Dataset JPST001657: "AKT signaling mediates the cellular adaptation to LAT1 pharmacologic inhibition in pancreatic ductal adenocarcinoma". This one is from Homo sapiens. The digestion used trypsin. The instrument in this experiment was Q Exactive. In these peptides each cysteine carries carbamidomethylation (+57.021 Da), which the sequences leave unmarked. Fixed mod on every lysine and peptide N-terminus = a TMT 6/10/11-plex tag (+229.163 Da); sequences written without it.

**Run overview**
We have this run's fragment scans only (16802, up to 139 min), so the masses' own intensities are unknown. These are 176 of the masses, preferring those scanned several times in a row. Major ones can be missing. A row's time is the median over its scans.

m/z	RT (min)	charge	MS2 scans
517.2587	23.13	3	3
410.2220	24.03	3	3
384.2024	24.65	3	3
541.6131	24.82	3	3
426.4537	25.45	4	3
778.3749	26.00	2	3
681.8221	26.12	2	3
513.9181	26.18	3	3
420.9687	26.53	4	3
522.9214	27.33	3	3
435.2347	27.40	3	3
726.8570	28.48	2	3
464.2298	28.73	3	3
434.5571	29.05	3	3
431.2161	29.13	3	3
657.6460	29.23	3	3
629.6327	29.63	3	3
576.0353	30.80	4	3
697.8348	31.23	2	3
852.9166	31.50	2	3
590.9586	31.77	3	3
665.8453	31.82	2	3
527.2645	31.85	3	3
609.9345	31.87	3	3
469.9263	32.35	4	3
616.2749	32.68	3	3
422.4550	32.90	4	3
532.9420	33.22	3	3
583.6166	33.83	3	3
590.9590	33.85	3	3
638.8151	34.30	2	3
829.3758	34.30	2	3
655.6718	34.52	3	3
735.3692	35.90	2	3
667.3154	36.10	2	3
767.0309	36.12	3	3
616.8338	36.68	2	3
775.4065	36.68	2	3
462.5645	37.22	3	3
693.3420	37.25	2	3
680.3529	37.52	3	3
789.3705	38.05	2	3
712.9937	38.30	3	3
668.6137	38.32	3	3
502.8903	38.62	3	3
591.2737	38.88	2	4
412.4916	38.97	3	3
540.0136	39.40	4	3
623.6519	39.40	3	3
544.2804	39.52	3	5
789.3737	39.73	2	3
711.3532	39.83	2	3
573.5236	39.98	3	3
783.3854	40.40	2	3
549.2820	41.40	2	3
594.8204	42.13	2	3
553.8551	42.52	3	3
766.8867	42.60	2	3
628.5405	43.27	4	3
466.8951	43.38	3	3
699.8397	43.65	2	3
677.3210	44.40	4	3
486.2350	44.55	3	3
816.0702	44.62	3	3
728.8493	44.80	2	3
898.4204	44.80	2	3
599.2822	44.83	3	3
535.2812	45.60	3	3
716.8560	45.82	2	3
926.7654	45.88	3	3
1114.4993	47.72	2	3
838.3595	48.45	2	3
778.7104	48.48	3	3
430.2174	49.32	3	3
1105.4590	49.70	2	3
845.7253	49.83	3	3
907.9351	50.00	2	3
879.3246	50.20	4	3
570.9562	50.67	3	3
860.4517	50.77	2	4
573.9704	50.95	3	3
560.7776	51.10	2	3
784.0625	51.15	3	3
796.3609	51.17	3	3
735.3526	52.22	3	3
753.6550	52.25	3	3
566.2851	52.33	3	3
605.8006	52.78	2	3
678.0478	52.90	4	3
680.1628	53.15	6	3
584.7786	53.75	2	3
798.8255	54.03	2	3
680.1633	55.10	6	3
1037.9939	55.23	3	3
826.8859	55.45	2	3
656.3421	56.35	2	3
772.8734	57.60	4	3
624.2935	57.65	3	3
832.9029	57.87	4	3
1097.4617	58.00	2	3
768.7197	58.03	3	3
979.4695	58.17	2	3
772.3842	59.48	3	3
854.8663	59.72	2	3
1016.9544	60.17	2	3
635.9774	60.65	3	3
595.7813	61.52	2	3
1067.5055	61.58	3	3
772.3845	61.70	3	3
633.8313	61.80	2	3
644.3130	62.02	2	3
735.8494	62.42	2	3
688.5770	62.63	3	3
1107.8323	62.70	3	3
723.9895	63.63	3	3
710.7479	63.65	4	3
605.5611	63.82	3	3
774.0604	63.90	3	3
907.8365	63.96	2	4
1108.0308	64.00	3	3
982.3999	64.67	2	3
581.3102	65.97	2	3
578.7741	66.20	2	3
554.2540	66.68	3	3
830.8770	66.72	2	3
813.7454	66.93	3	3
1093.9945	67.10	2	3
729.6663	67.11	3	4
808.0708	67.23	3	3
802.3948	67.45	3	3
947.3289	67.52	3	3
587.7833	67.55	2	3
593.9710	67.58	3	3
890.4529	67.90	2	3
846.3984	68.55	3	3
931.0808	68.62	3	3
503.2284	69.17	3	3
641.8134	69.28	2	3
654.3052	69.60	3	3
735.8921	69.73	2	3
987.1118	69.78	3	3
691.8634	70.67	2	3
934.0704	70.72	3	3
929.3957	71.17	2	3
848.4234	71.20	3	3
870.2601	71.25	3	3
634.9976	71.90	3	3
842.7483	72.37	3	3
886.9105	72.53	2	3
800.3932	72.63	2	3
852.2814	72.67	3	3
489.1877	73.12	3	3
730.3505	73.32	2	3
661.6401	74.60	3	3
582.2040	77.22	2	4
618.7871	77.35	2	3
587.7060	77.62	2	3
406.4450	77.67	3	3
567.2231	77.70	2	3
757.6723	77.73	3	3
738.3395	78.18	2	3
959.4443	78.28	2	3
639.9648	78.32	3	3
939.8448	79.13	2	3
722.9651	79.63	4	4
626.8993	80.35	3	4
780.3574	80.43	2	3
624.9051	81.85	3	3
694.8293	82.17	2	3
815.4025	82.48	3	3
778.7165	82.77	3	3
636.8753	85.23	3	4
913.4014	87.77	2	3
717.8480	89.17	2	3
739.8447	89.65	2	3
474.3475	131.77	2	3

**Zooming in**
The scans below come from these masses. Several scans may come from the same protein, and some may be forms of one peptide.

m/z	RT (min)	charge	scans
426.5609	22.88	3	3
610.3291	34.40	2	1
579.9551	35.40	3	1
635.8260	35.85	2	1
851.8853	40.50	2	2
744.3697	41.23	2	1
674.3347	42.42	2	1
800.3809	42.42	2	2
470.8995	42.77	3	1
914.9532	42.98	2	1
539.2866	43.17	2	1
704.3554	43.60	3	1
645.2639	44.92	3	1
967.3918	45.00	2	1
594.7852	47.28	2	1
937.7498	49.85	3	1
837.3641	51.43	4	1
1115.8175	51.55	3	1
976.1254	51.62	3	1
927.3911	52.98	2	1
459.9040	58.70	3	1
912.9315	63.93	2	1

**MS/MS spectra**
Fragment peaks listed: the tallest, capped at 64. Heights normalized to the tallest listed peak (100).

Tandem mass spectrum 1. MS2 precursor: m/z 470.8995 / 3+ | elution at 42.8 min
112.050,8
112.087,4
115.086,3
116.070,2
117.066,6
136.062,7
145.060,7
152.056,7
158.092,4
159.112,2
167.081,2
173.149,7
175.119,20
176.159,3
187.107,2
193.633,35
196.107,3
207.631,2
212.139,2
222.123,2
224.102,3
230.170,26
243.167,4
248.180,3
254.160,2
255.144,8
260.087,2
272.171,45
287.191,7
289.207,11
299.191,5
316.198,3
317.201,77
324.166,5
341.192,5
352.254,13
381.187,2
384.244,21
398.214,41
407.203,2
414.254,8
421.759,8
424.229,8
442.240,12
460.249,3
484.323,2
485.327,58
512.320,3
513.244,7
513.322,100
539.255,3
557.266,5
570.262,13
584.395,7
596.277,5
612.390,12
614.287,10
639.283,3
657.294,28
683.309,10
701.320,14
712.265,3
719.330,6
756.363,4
Sequence: SPVVSGDTS(ph)PR, probability 0.98
Source protein: Microtubule-associated protein tau (MAPT, P10636)
Peak labels: 112.087 -> R-NH3 immonium | 117.066 -> internal SG-CO | 145.060 -> internal SG | 158.092 -> y1-NH3 | 159.112 -> internal VS-CO | 175.119 -> y1 | 187.107 -> internal VS | 230.170 -> tag ion | 254.160 -> y2-H2O | 255.144 -> y2-NH3 | 260.087 -> internal SGD | 272.171 -> y2 | 289.207 -> a1 | 317.201 -> b1 | 341.192 -> y3-H3PO4 | 414.254 -> b2 | 442.240 -> y4-H3PO4 | 485.327 -> a3 | 513.322 -> b3 | 557.266 -> y5-H3PO4 | 584.395 -> a4 | 612.390 -> b4 | 614.287 -> y6-H3PO4 | 701.320 -> y7-H3PO4 | 712.265 -> y6

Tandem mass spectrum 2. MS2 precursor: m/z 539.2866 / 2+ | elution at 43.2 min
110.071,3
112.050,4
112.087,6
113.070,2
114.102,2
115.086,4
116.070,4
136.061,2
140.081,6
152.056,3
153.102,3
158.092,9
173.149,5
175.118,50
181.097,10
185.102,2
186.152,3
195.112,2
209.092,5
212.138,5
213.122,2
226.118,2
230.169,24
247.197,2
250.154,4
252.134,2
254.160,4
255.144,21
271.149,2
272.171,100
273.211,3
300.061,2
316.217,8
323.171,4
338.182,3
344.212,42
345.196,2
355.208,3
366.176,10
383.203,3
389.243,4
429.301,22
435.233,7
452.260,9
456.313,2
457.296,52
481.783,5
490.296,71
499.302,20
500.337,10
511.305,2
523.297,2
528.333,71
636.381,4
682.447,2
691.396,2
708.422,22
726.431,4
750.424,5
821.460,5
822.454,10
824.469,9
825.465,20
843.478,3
Sequence: NLAPT(ph)PR, probability 0.99
Source protein: Interferon regulatory factor 2-binding protein 1 (IRF2BP1, Q8IU81)
Peak labels: 112.087 -> R-NH3 immonium | 158.092 -> y1-NH3 | 175.118 -> y1 | 230.169 -> tag ion | 254.160 -> y2-H2O | 255.144 -> y2-NH3 | 272.171 -> y2 | 316.217 -> a1 | 344.212 -> b1 | 355.208 -> y3-H3PO4 | 429.301 -> a2 | 452.260 -> y4-H3PO4 | 457.296 -> b2 | 490.296 -> precursor-H3PO4 2+ | 500.337 -> a3 | 511.305 -> b3-NH3 | 523.297 -> y5-H3PO4 | 528.333 -> b3 | 636.381 -> y6-H3PO4 | 708.422 -> b5-H3PO4

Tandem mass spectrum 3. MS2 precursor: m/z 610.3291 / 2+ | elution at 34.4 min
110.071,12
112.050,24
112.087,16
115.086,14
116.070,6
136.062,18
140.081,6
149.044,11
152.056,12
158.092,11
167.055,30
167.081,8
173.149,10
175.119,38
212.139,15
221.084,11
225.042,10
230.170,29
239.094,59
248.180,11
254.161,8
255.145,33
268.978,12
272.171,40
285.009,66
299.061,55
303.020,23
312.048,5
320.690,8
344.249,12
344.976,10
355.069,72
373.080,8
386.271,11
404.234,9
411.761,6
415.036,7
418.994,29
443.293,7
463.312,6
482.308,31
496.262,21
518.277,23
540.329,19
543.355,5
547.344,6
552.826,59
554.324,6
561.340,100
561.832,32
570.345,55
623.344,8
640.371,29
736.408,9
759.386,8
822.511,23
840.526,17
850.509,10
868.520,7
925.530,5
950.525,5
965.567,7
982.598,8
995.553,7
Sequence: RGQS(ph)PLPR, probability 0.99
Source protein: U6 snRNA phosphodiesterase 1 (USB1, Q9BQ65)
Peak labels: 112.087 -> R-NH3 immonium | 158.092 -> y1-NH3 | 175.119 -> y1 | 230.170 -> tag ion | 254.161 -> y2-H2O | 255.145 -> y2-NH3 | 272.171 -> y2 | 320.690 -> b4-H3PO4 2+ | 386.271 -> b1 | 443.293 -> b2 | 482.308 -> y4 | 543.355 -> a3 | 554.324 -> b3-NH3 | 561.340 -> precursor-H3PO4 2+ | 640.371 -> b4-H3PO4 | 736.408 -> y7-H3PO4 | 850.509 -> b6-H3PO4

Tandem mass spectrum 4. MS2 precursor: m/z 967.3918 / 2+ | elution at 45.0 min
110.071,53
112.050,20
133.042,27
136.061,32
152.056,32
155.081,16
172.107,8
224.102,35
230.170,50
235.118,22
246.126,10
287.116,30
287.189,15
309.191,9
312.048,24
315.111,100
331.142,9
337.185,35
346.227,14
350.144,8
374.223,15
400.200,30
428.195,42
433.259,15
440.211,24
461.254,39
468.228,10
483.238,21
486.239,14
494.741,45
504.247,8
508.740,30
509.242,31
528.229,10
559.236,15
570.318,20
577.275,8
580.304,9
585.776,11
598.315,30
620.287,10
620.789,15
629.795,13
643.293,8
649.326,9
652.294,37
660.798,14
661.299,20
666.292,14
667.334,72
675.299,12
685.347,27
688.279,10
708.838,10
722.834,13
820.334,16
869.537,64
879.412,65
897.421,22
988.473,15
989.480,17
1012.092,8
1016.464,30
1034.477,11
Sequence: GSSHS(ph)PDHPGCLMEN, probability 0.99
Source protein: Snurportin-1 (SNUPN, O95149)
Peak labels: 110.071 -> H immonium | 133.042 -> C(cam) immonium | 230.170 -> tag ion | 287.189 -> b1 | 315.111 -> internal PGC | 331.142 -> internal GCL | 346.227 -> a2 | 350.144 -> internal PDH | 374.223 -> b2 | 428.195 -> internal PGCL | 433.259 -> a3 | 440.211 -> b7-H3PO4 2+ | 461.254 -> b3 | 508.740 -> b8-H3PO4 2+ | 509.242 -> b8-H3PO4 2+ isotope | 559.236 -> internal PGCLM | 570.318 -> a4 | 580.304 -> b4-H2O | 585.776 -> b10-H3PO4 2+ | 598.315 -> b4 | 667.334 -> b5-H3PO4 | 688.279 -> y12-H3PO4 2+ | 820.334 -> y7 | 879.412 -> b7-H3PO4 | 1016.464 -> b8-H3PO4

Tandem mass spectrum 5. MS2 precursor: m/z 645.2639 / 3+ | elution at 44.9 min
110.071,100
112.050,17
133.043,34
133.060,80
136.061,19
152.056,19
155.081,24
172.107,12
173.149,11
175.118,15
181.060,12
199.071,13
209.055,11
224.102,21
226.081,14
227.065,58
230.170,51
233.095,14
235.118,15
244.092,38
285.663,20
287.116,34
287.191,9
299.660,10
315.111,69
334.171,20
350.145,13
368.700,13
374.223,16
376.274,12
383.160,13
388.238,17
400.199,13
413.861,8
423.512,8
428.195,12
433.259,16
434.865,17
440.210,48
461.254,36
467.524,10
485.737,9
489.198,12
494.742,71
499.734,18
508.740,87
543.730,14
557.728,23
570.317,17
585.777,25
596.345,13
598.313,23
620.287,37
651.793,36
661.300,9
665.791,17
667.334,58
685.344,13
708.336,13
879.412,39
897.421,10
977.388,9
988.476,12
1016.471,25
The same neutral mass as scan 4, at another charge and at about the same time. The peaks in common include scan 4's b1, b2, b3 and b4.
Sequence: GSSHS(ph)PDHPGCLMEN, probability 0.99
Source protein: Snurportin-1 (SNUPN, O95149)
Peak labels: 110.071 -> H immonium | 133.043 -> C(cam) immonium | 133.060 -> y1 | 155.081 -> internal PG | 230.170 -> tag ion | 235.118 -> internal HP | 244.092 -> y2-H2O | 287.191 -> b1 | 299.660 -> b4 2+ | 315.111 -> internal PGC | 334.171 -> b5-H3PO4 2+ | 350.145 -> internal PDH | 374.223 -> b2 | 383.160 -> b5 2+ | 428.195 -> internal PGCL | 433.259 -> a3 | 440.210 -> b7-H3PO4 2+ | 461.254 -> b3 | 489.198 -> b7 2+ | 508.740 -> b8-H3PO4 2+ | 557.728 -> b8 2+ | 570.317 -> a4 | 585.777 -> b10-H3PO4 2+ | 598.313 -> b4 | 665.791 -> b11-H3PO4 2+ | 667.334 -> b5-H3PO4 | 879.412 -> b7-H3PO4 | 977.388 -> b7 | 1016.471 -> b8-H3PO4

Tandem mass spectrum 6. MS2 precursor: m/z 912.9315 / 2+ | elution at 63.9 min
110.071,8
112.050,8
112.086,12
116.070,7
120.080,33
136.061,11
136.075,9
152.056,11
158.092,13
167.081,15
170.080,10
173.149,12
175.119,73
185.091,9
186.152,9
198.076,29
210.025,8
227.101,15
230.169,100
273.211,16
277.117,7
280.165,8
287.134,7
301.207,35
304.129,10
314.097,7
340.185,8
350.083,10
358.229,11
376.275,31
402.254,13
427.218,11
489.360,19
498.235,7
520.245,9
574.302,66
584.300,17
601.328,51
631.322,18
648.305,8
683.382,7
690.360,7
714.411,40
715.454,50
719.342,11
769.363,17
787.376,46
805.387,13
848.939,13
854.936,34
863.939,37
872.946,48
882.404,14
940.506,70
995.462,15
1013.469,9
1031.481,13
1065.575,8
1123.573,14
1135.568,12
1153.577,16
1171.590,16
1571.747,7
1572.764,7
Sequence: ATGDGSS(ph)PELPSLER, probability 0.80 or ATGDGS(ph)SPELPSLER, probability 0.20
Source protein: Zinc finger protein 106 (ZNF106, Q9H2Y7)
Peak labels (best match): 112.086 -> R-NH3 immonium | 158.092 -> y1-NH3 | 167.081 -> internal PS-H2O | 175.119 -> y1 | 185.091 -> internal PS | 227.101 -> internal PE | 230.169 -> tag ion | 273.211 -> a1 | 287.134 -> y2-NH3 | 301.207 -> b1 | 340.185 -> internal PEL | 402.254 -> b2 | 427.218 -> internal ELPS | 574.302 -> b4 | 584.300 -> y5-NH3 | 601.328 -> y5 | 631.322 -> b5 | 714.411 -> y6 | 787.376 -> b7-H3PO4 | 863.939 -> precursor-H3PO4 2+ | 940.506 -> y8 | 1013.469 -> b9-H3PO4 | 1153.577 -> y11-H3PO4

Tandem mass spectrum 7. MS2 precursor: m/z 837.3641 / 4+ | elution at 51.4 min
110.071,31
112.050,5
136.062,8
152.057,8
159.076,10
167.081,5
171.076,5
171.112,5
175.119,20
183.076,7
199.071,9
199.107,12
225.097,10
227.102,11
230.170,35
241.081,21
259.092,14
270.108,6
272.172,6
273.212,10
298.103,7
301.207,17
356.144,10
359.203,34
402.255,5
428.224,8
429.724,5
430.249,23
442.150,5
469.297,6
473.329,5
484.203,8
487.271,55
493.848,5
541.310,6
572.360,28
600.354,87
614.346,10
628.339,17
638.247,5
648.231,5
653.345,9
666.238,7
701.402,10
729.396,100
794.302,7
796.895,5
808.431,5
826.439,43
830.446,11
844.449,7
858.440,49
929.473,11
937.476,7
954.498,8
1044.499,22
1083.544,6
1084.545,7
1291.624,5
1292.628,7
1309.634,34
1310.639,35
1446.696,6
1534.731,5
Sequence: AEGLEEADTGASGCHSHPEEQPTSIS(ph)PSR via the M+1 peak, probability 0.98
Source protein: Melanophilin (MLPH, Q9BV36)
Peak labels: 110.071 -> H immonium | 159.076 -> internal TG | 171.112 -> internal GL | 175.119 -> y1 | 199.107 -> internal PT | 225.097 -> internal HS | 227.102 -> internal PE | 230.170 -> tag ion | 241.081 -> internal EE-H2O | 259.092 -> internal EE | 273.212 -> a1 | 301.207 -> b1 | 356.144 -> internal PEE | 359.203 -> y3 | 402.255 -> a2 | 428.224 -> y4-H3PO4 | 430.249 -> b2 | 442.150 -> internal SGCH | 484.203 -> internal PEEQ | 487.271 -> b3 | 541.310 -> y5-H3PO4 | 572.360 -> a4 | 600.354 -> b4 | 628.339 -> y6-H3PO4 | 701.402 -> a5 | 729.396 -> b5 | 826.439 -> y8-H3PO4 | 830.446 -> a6 | 858.440 -> b6 | 929.473 -> b7 | 954.498 -> y9-H3PO4 | 1044.499 -> b8 | 1083.544 -> y10-H3PO4 | 1084.545 -> y10-H3PO4 isotope | 1309.634 -> y12-H3PO4 | 1310.639 -> y12-H3PO4 isotope | 1446.696 -> y13-H3PO4

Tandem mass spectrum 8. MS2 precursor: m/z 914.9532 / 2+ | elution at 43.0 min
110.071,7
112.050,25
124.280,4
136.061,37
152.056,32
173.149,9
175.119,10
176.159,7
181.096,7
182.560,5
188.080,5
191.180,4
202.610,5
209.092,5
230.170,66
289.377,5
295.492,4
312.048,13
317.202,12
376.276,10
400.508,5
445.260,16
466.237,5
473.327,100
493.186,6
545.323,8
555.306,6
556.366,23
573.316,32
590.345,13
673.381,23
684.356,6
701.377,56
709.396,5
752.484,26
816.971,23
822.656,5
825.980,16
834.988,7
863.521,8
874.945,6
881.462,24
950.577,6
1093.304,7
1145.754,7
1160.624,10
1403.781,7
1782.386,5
Sequence: SQQQPT(ph)PVT(ph)PK, probability 0.99
Source protein: Histone acetyltransferase KAT7 (KAT7, O95251)
Peak labels: 230.170 -> tag ion | 317.202 -> b1 | 376.276 -> y1 | 445.260 -> b2 | 473.327 -> y2 | 545.323 -> a3 | 555.306 -> b3-H2O | 556.366 -> y3-H3PO4 | 573.316 -> b3 | 673.381 -> a4 | 684.356 -> b4-NH3 | 701.377 -> b4 | 752.484 -> y5-H3PO4 | 881.462 -> b6-H3PO4

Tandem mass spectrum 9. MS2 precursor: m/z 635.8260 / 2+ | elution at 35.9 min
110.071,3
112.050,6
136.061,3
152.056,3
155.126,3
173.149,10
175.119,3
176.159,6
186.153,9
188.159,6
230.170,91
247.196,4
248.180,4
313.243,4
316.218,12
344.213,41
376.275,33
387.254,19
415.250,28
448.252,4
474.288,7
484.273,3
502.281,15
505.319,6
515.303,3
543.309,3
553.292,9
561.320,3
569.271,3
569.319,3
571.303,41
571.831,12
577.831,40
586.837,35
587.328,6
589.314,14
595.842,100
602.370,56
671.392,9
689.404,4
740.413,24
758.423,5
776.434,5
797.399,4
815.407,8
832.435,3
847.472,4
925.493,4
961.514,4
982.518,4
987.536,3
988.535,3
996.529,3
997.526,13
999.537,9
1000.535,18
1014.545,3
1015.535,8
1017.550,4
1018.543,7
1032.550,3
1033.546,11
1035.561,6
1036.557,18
Sequence: NASS(ph)PEK, probability 0.95
Source protein: Targeting protein for Xklp2 (TPX2, Q9ULW0)
Peak labels: 230.170 -> tag ion | 316.218 -> a1 | 344.213 -> b1 | 376.275 -> y1 | 387.254 -> a2 | 415.250 -> b2 | 474.288 -> a3 | 484.273 -> b3-H2O | 502.281 -> b3 | 505.319 -> y2 | 571.303 -> b4-H3PO4 | 586.837 -> precursor-H3PO4 2+ | 602.370 -> y3 | 671.392 -> y4-H3PO4 | 758.423 -> y5-H3PO4 | 797.399 -> b6-H3PO4

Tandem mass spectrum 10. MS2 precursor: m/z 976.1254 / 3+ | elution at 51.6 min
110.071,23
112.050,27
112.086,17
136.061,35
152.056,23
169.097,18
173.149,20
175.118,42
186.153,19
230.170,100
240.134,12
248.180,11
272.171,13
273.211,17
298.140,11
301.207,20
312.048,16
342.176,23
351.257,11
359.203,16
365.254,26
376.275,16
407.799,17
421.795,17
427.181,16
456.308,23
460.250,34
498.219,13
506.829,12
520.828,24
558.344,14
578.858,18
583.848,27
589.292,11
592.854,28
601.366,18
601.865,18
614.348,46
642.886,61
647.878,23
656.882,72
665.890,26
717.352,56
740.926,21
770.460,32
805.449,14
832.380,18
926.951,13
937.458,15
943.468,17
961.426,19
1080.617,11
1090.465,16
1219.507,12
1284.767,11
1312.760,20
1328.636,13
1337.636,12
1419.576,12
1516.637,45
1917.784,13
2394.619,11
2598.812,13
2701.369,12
Sequence: AAKLS(ph)EGSQPAEEEEDQETPSR, probability 0.95 or AAKLSEGS(ph)QPAEEEEDQETPSR, probability 0.05
Source protein: Apoptotic chromatin condensation inducer in the nucleus (ACIN1, Q9UKV3)
Peak labels (best match): 112.086 -> R-NH3 immonium | 169.097 -> internal PA | 175.118 -> y1 | 230.170 -> tag ion | 273.211 -> a1 | 298.140 -> internal PAE | 301.207 -> b1 | 342.176 -> y3-NH3 | 359.203 -> y3 | 365.254 -> b3 2+ | 421.795 -> b4 2+ | 427.181 -> internal PAEE | 456.308 -> b5-H3PO4 2+ | 460.250 -> y4 | 520.828 -> b6-H3PO4 2+ | 589.292 -> y5 | 592.854 -> b8-H3PO4 2+ | 656.882 -> b9-H3PO4 2+ | 717.352 -> y6 | 740.926 -> b11-H3PO4 2+ | 805.449 -> b12-H3PO4 2+ | 832.380 -> y7 | 943.468 -> precursor-H3PO4 3+ | 961.426 -> y8 | 1090.465 -> y9 | 1219.507 -> y10 | 1312.760 -> b9-H3PO4 | 1419.576 -> y12 | 1516.637 -> y13 | 1917.784 -> y17

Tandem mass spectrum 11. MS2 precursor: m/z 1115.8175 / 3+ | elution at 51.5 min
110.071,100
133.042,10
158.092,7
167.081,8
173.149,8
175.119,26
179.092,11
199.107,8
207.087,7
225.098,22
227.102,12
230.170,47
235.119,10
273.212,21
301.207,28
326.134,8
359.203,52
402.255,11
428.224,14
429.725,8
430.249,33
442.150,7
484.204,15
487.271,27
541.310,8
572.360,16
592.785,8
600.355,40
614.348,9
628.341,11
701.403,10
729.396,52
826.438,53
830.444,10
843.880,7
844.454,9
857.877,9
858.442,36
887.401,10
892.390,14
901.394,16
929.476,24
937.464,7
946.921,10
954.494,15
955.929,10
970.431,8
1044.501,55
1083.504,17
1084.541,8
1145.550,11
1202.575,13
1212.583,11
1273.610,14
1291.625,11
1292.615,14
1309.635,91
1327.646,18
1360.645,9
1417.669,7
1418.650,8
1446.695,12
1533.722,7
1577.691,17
Sequence: AEGLEEADTGASGCHSHPEEQPTSIS(ph)PSR, probability 0.98
Source protein: Melanophilin (MLPH, Q9BV36)
Peak labels: 110.071 -> H immonium | 133.042 -> C(cam) immonium | 158.092 -> y1-NH3 | 175.119 -> y1 | 199.107 -> internal PT | 207.087 -> internal HS-H2O | 225.098 -> internal HS | 227.102 -> internal PE | 230.170 -> tag ion | 235.119 -> internal HP | 273.212 -> a1 | 301.207 -> b1 | 359.203 -> y3 | 402.255 -> a2 | 428.224 -> y4-H3PO4 | 430.249 -> b2 | 442.150 -> internal SGCH | 484.204 -> internal PEEQ | 487.271 -> b3 | 541.310 -> y5-H3PO4 | 572.360 -> a4 | 600.355 -> b4 | 628.341 -> y6-H3PO4 | 701.403 -> a5 | 729.396 -> b5 | 826.438 -> y8-H3PO4 | 830.444 -> a6 | 857.877 -> b15 2+ | 858.442 -> b6 | 892.390 -> b16-H2O 2+ | 901.394 -> b16 2+ | 929.476 -> b7 | 954.494 -> y9-H3PO4 | 1044.501 -> b8 | 1145.550 -> b9 | 1202.575 -> b10 | 1212.583 -> y11-H3PO4 | 1273.610 -> b11 | 1309.635 -> y12-H3PO4 | 1360.645 -> b12 | 1417.669 -> b13 | 1446.695 -> y13-H3PO4 | 1533.722 -> y14-H3PO4 | 1577.691 -> b14

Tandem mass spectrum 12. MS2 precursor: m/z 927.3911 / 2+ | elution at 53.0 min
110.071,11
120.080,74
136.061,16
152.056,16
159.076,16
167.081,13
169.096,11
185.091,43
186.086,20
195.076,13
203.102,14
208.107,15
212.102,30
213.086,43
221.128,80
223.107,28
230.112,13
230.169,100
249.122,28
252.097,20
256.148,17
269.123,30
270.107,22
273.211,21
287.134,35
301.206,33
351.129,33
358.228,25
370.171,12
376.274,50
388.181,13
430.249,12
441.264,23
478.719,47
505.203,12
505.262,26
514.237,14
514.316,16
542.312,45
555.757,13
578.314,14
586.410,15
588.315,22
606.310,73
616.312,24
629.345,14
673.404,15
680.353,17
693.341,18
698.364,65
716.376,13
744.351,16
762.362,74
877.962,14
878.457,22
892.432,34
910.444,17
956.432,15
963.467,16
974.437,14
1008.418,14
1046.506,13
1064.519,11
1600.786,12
Sequence: AGM(ox)TSS(ph)PDATTGQTFG, probability 0.95
Source protein: Zinc finger protein 148 (ZNF148, Q9UQR1)
Peak labels: 120.080 -> F immonium | 223.107 -> y2 | 230.169 -> tag ion | 269.123 -> internal TGQ-H2O | 273.211 -> a1 | 287.134 -> internal TGQ | 301.206 -> b1 | 358.228 -> b2 | 388.181 -> internal TTGQ | 441.264 -> b3-CH4SO | 505.262 -> b3 | 542.312 -> b4-CH4SO | 578.314 -> a4 | 606.310 -> b4 | 629.345 -> b5-CH4SO | 693.341 -> b5 | 762.362 -> b6-H3PO4 | 974.437 -> b8-H3PO4 | 1008.418 -> b8-CH4SO

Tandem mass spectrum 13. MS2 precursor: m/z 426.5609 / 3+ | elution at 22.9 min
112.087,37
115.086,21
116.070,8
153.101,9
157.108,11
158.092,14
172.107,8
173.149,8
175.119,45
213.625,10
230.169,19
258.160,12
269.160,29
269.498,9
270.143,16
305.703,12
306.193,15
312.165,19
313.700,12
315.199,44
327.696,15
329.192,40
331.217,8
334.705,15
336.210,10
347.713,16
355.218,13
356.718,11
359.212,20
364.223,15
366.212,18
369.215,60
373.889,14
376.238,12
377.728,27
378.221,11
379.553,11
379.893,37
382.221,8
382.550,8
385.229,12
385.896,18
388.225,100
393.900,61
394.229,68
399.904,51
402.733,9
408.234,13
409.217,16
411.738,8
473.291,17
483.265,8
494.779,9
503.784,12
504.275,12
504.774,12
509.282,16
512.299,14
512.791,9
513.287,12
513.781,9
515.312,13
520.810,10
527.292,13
Sequence: ERRT(ph)PPGR, probability 0.99
Source protein: Peptidyl-prolyl cis-trans isomerase G (PPIG, Q13427)
Peak labels: 112.087 -> R-NH3 immonium | 157.108 -> y1-H2O | 158.092 -> y1-NH3 | 175.119 -> y1 | 213.625 -> y4 2+ | 230.169 -> tag ion | 258.160 -> b2 2+ | 312.165 -> y3-NH3 | 327.696 -> b3-NH3 2+ | 329.192 -> y3 | 331.217 -> a1 | 336.210 -> b3 2+ | 359.212 -> b1 | 377.728 -> b4-H3PO4 2+ | 393.900 -> precursor-H3PO4 3+ | 408.234 -> y4-H2O | 409.217 -> y4-NH3 | 509.282 -> y5-H3PO4 | 515.312 -> b2

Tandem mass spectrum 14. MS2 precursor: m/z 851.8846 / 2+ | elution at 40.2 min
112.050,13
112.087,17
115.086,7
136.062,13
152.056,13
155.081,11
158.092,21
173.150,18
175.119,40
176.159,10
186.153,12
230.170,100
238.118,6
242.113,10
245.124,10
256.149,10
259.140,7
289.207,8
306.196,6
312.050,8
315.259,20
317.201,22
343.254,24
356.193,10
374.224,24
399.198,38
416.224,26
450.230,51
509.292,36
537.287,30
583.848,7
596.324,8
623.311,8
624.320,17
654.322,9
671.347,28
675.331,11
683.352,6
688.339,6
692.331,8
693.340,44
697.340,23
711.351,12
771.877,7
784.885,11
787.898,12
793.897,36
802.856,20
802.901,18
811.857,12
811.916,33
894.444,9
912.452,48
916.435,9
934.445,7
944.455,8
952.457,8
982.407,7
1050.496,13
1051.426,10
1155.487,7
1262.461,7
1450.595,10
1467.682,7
Sequence: SGYSS(ph)PGSPGTPGSR, probability 0.95
Source protein: Microtubule-associated protein tau (MAPT, P10636)
Peak labels: 112.087 -> R-NH3 immonium | 158.092 -> y1-NH3 | 175.119 -> y1 | 230.170 -> tag ion | 242.113 -> internal PGS | 245.124 -> y2-NH3 | 289.207 -> a1 | 317.201 -> b1 | 374.224 -> b2 | 399.198 -> y4-NH3 | 416.224 -> y4 | 509.292 -> a3 | 537.287 -> b3 | 596.324 -> a4 | 624.320 -> b4 | 654.322 -> y7-NH3 | 671.347 -> y7 | 693.340 -> b5-H3PO4 | 802.901 -> precursor-H3PO4 2+ | 894.444 -> y10-H2O | 912.452 -> y10 | 934.445 -> b8-H3PO4

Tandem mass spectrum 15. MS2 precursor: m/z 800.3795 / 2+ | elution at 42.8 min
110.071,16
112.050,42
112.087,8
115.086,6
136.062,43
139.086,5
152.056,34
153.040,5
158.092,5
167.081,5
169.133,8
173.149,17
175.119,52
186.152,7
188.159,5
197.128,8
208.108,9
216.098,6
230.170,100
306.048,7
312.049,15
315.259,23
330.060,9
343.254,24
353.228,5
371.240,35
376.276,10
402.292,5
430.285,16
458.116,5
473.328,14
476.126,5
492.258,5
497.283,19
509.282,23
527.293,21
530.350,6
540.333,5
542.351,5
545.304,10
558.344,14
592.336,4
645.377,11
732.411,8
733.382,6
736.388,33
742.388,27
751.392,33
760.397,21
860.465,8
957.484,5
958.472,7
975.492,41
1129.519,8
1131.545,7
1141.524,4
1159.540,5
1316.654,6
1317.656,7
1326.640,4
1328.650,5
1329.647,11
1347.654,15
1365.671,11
Sequence: LSQSSQDSS(ph)PVR, probability 0.95
Source protein: Histone acetyltransferase KAT7 (KAT7, O95251)
Peak labels: 112.087 -> R-NH3 immonium | 158.092 -> y1-NH3 | 175.119 -> y1 | 230.170 -> tag ion | 315.259 -> a1 | 343.254 -> b1 | 353.228 -> y3-H2O | 371.240 -> y3 | 402.292 -> a2 | 430.285 -> b2 | 527.293 -> y5-H3PO4 | 530.350 -> a3 | 540.333 -> b3-H2O | 558.344 -> b3 | 645.377 -> b4 | 732.411 -> b5 | 751.392 -> precursor-H3PO4 2+ | 860.465 -> b6 | 957.484 -> b7-H2O | 958.472 -> b7-NH3 | 975.492 -> b7 | 1131.545 -> b9-H3PO4 | 1159.540 -> y11-H3PO4

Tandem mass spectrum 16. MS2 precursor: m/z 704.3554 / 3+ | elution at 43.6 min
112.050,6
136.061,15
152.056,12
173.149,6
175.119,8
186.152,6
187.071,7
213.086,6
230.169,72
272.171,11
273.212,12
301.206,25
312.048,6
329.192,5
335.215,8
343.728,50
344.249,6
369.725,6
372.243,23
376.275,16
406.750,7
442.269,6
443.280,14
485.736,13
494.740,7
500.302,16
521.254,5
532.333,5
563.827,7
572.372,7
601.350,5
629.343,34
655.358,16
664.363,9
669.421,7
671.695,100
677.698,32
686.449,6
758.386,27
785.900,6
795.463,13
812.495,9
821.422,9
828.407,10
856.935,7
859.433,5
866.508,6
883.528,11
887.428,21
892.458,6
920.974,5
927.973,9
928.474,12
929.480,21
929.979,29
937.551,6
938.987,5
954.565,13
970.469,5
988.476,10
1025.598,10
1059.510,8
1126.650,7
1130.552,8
Sequence: AAAGEEETAAAGS(ph)PGRK, probability 0.99
Source protein: CREB/ATF bZIP transcription factor (CREBZF, Q9NS37)
Peak labels: 187.071 -> internal GE | 230.169 -> tag ion | 273.212 -> a1 | 301.206 -> b1 | 335.215 -> y4-NH3 2+ | 343.728 -> y4 2+ | 344.249 -> a2 | 372.243 -> b2 | 376.275 -> y1 | 406.750 -> y6-H3PO4 2+ | 442.269 -> y7-H3PO4 2+ | 443.280 -> b3 | 500.302 -> b4 | 563.827 -> y10-H3PO4 2+ | 572.372 -> y3-NH3 | 601.350 -> a5 | 629.343 -> b5 | 669.421 -> y4-NH3 | 671.695 -> precursor-H3PO4 3+ | 686.449 -> y4 | 758.386 -> b6 | 785.900 -> y14-H3PO4 2+ | 812.495 -> y6-H3PO4 | 821.422 -> y15-H3PO4 2+ | 856.935 -> y16-H3PO4 2+ | 859.433 -> a7 | 883.528 -> y7-H3PO4 | 887.428 -> b7 | 892.458 -> y6-H2O | 954.565 -> y8-H3PO4 | 970.469 -> b8-H2O | 988.476 -> b8 | 1025.598 -> y9-H3PO4 | 1059.510 -> b9 | 1126.650 -> y10-H3PO4 | 1130.552 -> b10

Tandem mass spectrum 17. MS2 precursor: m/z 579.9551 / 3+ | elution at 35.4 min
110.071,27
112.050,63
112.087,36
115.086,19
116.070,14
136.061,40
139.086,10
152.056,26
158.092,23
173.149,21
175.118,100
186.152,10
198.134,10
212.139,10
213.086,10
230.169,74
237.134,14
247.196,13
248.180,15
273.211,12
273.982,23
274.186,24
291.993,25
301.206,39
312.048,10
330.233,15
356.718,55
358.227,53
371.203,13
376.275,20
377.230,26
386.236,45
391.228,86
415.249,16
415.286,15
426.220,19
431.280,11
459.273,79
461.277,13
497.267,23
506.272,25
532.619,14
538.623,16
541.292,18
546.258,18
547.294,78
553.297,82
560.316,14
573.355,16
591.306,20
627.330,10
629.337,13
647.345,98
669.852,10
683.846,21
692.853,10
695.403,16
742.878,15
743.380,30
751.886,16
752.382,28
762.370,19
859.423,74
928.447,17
Sequence: QTPRS(ph)PDSTANVR, probability 0.99
Source protein: SLIT-ROBO Rho GTPase-activating protein 2 (SRGAP2, O75044) (or a close relative)
Peak labels: 112.087 -> R-NH3 immonium | 158.092 -> y1-NH3 | 175.118 -> y1 | 213.086 -> internal PD | 230.169 -> tag ion | 274.186 -> y2 | 330.233 -> a1 | 356.718 -> b4 2+ | 358.227 -> b1 | 371.203 -> y3-NH3 | 391.228 -> b5-H3PO4 2+ | 431.280 -> a2 | 459.273 -> b2 | 497.267 -> b7-H3PO4 2+ | 546.258 -> b7 2+ | 547.294 -> precursor-H3PO4 3+ | 560.316 -> y5 | 591.306 -> b9-H3PO4 2+ | 629.337 -> y6-H2O | 647.345 -> y6 | 683.846 -> b11-H3PO4 2+ | 695.403 -> b4-NH3 | 762.370 -> y7 | 859.423 -> y8 | 928.447 -> y9-H3PO4

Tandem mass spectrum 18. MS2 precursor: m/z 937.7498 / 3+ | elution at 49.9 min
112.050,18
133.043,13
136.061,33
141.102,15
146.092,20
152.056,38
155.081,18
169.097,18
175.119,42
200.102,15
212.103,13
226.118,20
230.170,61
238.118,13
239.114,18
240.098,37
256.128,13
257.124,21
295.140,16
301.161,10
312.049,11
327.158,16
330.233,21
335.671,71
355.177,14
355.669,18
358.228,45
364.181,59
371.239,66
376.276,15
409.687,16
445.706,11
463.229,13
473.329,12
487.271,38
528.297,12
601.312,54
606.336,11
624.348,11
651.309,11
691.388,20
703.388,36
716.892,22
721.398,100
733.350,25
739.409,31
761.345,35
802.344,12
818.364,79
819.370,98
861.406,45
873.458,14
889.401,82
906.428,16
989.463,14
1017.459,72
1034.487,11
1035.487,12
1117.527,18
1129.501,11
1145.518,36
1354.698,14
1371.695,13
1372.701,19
Sequence: QENCGAQQVPAGPGTST(ph)PPSS(ph)PVR, probability 0.65 or QENCGAQQVPAGPGTS(ph)TPPSS(ph)PVR, probability 0.15 or QENCGAQQVPAGPGTST(ph)PPS(ph)SPVR, probability 0.10 or QENCGAQQVPAGPGT(ph)STPPSS(ph)PVR, probability 0.05
Source protein: tRNA-dihydrouridine(47) synthase [NAD(P)(+)]-like (DUS3L, Q96G46)
Peak labels (best match): 133.043 -> C(cam) immonium | 141.102 -> internal PA-CO | 155.081 -> internal GP | 169.097 -> internal PA | 175.119 -> y1 | 200.102 -> internal AQ | 212.103 -> internal GPG | 226.118 -> internal PAG | 230.170 -> tag ion | 238.118 -> internal PGT-H2O | 256.128 -> internal PGT | 257.124 -> internal QQ | 330.233 -> a1 | 358.228 -> b1 | 371.239 -> y3 | 487.271 -> b2 | 601.312 -> b3 | 624.348 -> y6-H3PO4 | 721.398 -> y7-H3PO4 | 733.350 -> a4 | 761.345 -> b4 | 802.344 -> y7-NH3 | 818.364 -> b5 | 819.370 -> y7 | 861.406 -> a6 | 889.401 -> b6 | 989.463 -> a7 | 1017.459 -> b7 | 1117.527 -> a8 | 1145.518 -> b8

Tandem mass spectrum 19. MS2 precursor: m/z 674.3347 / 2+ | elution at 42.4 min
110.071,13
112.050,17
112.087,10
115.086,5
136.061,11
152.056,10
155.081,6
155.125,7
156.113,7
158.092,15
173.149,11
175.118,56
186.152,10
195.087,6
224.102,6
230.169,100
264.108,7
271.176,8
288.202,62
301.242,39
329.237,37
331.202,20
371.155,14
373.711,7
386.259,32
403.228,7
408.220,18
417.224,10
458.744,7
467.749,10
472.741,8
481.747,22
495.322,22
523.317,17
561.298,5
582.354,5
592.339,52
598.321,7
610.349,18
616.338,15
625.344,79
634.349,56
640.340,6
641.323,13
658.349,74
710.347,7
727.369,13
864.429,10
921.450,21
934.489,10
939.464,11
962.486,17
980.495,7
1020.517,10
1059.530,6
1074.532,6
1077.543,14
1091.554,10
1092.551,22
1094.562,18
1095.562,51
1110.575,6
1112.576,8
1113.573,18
Sequence: VGHS(ph)PGSELR, probability 0.99
Source protein: Myb-related protein A (MYBL1, P10243)
Peak labels: 110.071 -> H immonium | 112.087 -> R-NH3 immonium | 155.081 -> internal PG | 158.092 -> y1-NH3 | 175.118 -> y1 | 195.087 -> internal GH | 230.169 -> tag ion | 271.176 -> y2-NH3 | 288.202 -> y2 | 301.242 -> a1 | 329.237 -> b1 | 371.155 -> internal PGSE | 373.711 -> b6-H3PO4 2+ | 386.259 -> b2 | 417.224 -> b7-H3PO4 2+ | 481.747 -> b8-H3PO4 2+ | 495.322 -> a3 | 523.317 -> b3 | 561.298 -> y5 | 592.339 -> b4-H3PO4 | 625.344 -> precursor-H3PO4 2+ | 640.340 -> y6-H2O | 641.323 -> y6-NH3 | 658.349 -> y6 | 727.369 -> y7-H3PO4 | 864.429 -> y8-H3PO4 | 921.450 -> y9-H3PO4 | 962.486 -> b8-H3PO4

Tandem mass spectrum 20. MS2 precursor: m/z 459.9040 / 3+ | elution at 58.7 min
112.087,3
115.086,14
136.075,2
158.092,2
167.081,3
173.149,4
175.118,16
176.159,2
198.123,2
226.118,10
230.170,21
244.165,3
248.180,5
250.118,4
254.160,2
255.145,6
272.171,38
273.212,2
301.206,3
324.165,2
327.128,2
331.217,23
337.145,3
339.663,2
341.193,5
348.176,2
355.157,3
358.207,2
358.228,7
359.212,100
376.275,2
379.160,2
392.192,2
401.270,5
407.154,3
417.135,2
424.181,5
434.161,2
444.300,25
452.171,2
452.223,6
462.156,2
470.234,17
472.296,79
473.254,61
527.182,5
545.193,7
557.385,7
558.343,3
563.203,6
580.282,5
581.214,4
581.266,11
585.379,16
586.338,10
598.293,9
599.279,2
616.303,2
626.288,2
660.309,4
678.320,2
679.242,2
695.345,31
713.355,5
Sequence: ELIPQES(ph)PR, probability 0.99
Source protein: Splicing factor ESS-2 homolog (ESS2, Q96DF8)
Peak labels: 112.087 -> R-NH3 immonium | 158.092 -> y1-NH3 | 175.118 -> y1 | 198.123 -> internal PQ-CO | 226.118 -> internal PQ | 230.170 -> tag ion | 254.160 -> y2-H2O | 255.145 -> y2-NH3 | 272.171 -> y2 | 331.217 -> a1 | 341.193 -> y3-H3PO4 | 348.176 -> y6-H3PO4 2+ | 359.212 -> b1 | 444.300 -> a2 | 470.234 -> y4-H3PO4 | 472.296 -> b2 | 557.385 -> a3 | 585.379 -> b3 | 598.293 -> y5-H3PO4 | 679.242 -> y5-NH3 | 695.345 -> y6-H3PO4

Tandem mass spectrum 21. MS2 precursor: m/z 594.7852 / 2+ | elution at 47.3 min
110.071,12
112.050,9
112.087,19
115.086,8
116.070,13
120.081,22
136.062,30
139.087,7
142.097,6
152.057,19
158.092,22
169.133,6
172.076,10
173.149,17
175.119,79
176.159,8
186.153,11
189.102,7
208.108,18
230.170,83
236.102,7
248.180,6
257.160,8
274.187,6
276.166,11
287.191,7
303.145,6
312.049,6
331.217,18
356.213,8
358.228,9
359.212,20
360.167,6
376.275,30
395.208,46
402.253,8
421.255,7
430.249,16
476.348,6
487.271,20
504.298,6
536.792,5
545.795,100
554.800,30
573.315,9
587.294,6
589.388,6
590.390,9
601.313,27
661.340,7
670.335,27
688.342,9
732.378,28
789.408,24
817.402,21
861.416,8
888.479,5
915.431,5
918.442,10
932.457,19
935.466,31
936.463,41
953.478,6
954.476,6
Sequence: EAGNS(ph)FVR, probability 0.99
Source protein: 1-phosphatidylinositol 4,5-bisphosphate phosphodiesterase delta-3 (PLCD3, Q8N3E9)
Peak labels: 112.087 -> R-NH3 immonium | 120.081 -> F immonium | 158.092 -> y1-NH3 | 175.119 -> y1 | 230.170 -> tag ion | 257.160 -> y2-NH3 | 274.187 -> y2 | 331.217 -> a1 | 359.212 -> b1 | 402.253 -> a2 | 421.255 -> y3 | 430.249 -> b2 | 487.271 -> b3 | 545.795 -> precursor-H3PO4 2+ | 573.315 -> a4 | 601.313 -> b4 | 661.340 -> y6-H3PO4 | 670.335 -> b5-H3PO4 | 732.378 -> y7-H3PO4 | 817.402 -> b6-H3PO4

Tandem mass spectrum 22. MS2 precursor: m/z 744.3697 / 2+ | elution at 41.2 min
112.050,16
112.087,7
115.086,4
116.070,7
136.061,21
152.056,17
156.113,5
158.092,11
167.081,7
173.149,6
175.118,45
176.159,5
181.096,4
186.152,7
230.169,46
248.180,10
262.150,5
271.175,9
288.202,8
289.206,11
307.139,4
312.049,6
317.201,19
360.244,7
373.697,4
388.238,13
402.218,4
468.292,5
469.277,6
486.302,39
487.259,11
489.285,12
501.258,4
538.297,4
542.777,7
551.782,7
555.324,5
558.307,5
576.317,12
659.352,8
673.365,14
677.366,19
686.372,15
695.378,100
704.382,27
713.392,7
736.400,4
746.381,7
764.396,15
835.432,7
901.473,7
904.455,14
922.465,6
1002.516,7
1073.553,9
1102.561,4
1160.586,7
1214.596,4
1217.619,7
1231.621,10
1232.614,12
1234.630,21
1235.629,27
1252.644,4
Sequence: SATSTSAS(ph)PTLR, probability 0.98
Source protein: Auxilin (DNAJC6, O75061)
Peak labels: 112.087 -> R-NH3 immonium | 158.092 -> y1-NH3 | 175.118 -> y1 | 230.169 -> tag ion | 271.175 -> y2-NH3 | 288.202 -> y2 | 289.206 -> a1 | 317.201 -> b1 | 360.244 -> a2 | 388.238 -> b2 | 468.292 -> y4-H2O | 469.277 -> y4-NH3 | 486.302 -> y4 | 489.285 -> b3 | 555.324 -> y5-H3PO4 | 558.307 -> b4-H2O | 576.317 -> b4 | 659.352 -> b5-H2O | 677.366 -> b5 | 695.378 -> precursor-H3PO4 2+ | 713.392 -> y7-H3PO4 | 736.400 -> a6 | 746.381 -> b6-H2O | 764.396 -> b6 | 835.432 -> b7 | 901.473 -> y9-H3PO4 | 904.455 -> b8-H3PO4 | 1002.516 -> y10-H3PO4 | 1073.553 -> y11-H3PO4 | 1102.561 -> b10-H3PO4

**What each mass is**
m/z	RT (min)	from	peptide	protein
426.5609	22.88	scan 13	ERRT(ph)PPGR	PPIG
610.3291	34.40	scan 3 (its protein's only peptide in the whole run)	RGQS(ph)PLPR	USB1 (rests on one peptide)
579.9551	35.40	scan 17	QTPRS(ph)PDSTANVR	SRGAP2 (or a close relative)
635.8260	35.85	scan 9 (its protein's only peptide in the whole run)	NASS(ph)PEK	TPX2 (rests on one peptide)
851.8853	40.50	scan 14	SGYSS(ph)PGSPGTPGSR	MAPT
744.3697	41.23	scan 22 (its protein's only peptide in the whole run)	SATSTSAS(ph)PTLR	DNAJC6 (rests on one peptide)
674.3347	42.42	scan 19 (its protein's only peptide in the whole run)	VGHS(ph)PGSELR	MYBL1 (rests on one peptide)
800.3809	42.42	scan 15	LSQSSQDSS(ph)PVR	KAT7
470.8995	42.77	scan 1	SPVVSGDTS(ph)PR	MAPT
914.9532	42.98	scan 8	SQQQPT(ph)PVT(ph)PK	KAT7
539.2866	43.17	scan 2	NLAPT(ph)PR	IRF2BP1
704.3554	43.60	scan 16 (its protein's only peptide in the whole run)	AAAGEEETAAAGS(ph)PGRK	CREBZF (rests on one peptide)
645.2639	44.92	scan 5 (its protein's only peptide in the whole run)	GSSHS(ph)PDHPGCLMEN	SNUPN (rests on one peptide)
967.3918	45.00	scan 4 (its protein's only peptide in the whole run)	GSSHS(ph)PDHPGCLMEN	SNUPN (rests on one peptide)
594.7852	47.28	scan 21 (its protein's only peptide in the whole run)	EAGNS(ph)FVR	PLCD3 (rests on one peptide)
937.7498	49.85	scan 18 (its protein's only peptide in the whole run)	QENCGAQQVPAGPGTST(ph)PPSS(ph)PVR (site uncertain)	DUS3L (rests on one peptide)
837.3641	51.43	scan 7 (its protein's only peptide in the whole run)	AEGLEEADTGASGCHSHPEEQPTSIS(ph)PSR via the M+1 peak	MLPH (rests on one peptide)
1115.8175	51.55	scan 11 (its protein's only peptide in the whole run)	AEGLEEADTGASGCHSHPEEQPTSIS(ph)PSR	MLPH (rests on one peptide)
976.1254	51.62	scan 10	AAKLS(ph)EGSQPAEEEEDQETPSR (site uncertain)	ACIN1
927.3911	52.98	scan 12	AGM(ox)TSS(ph)PDATTGQTFG	ZNF148
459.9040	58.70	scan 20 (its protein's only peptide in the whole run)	ELIPQES(ph)PR	ESS2 (rests on one peptide)
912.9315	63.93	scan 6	ATGDGSS(ph)PELPSLER (site uncertain)	ZNF106

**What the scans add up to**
- Scans 1 and 14: 2 peptides of Microtubule-associated protein tau (MAPT, P10636). These scans cover residues 512-526 and 713-723 of its 758 residues.
- Scans 8 and 15: 2 peptides of Histone acetyltransferase KAT7 (KAT7, O95251). These scans cover residues 49-60 and 80-90 of its 611 residues.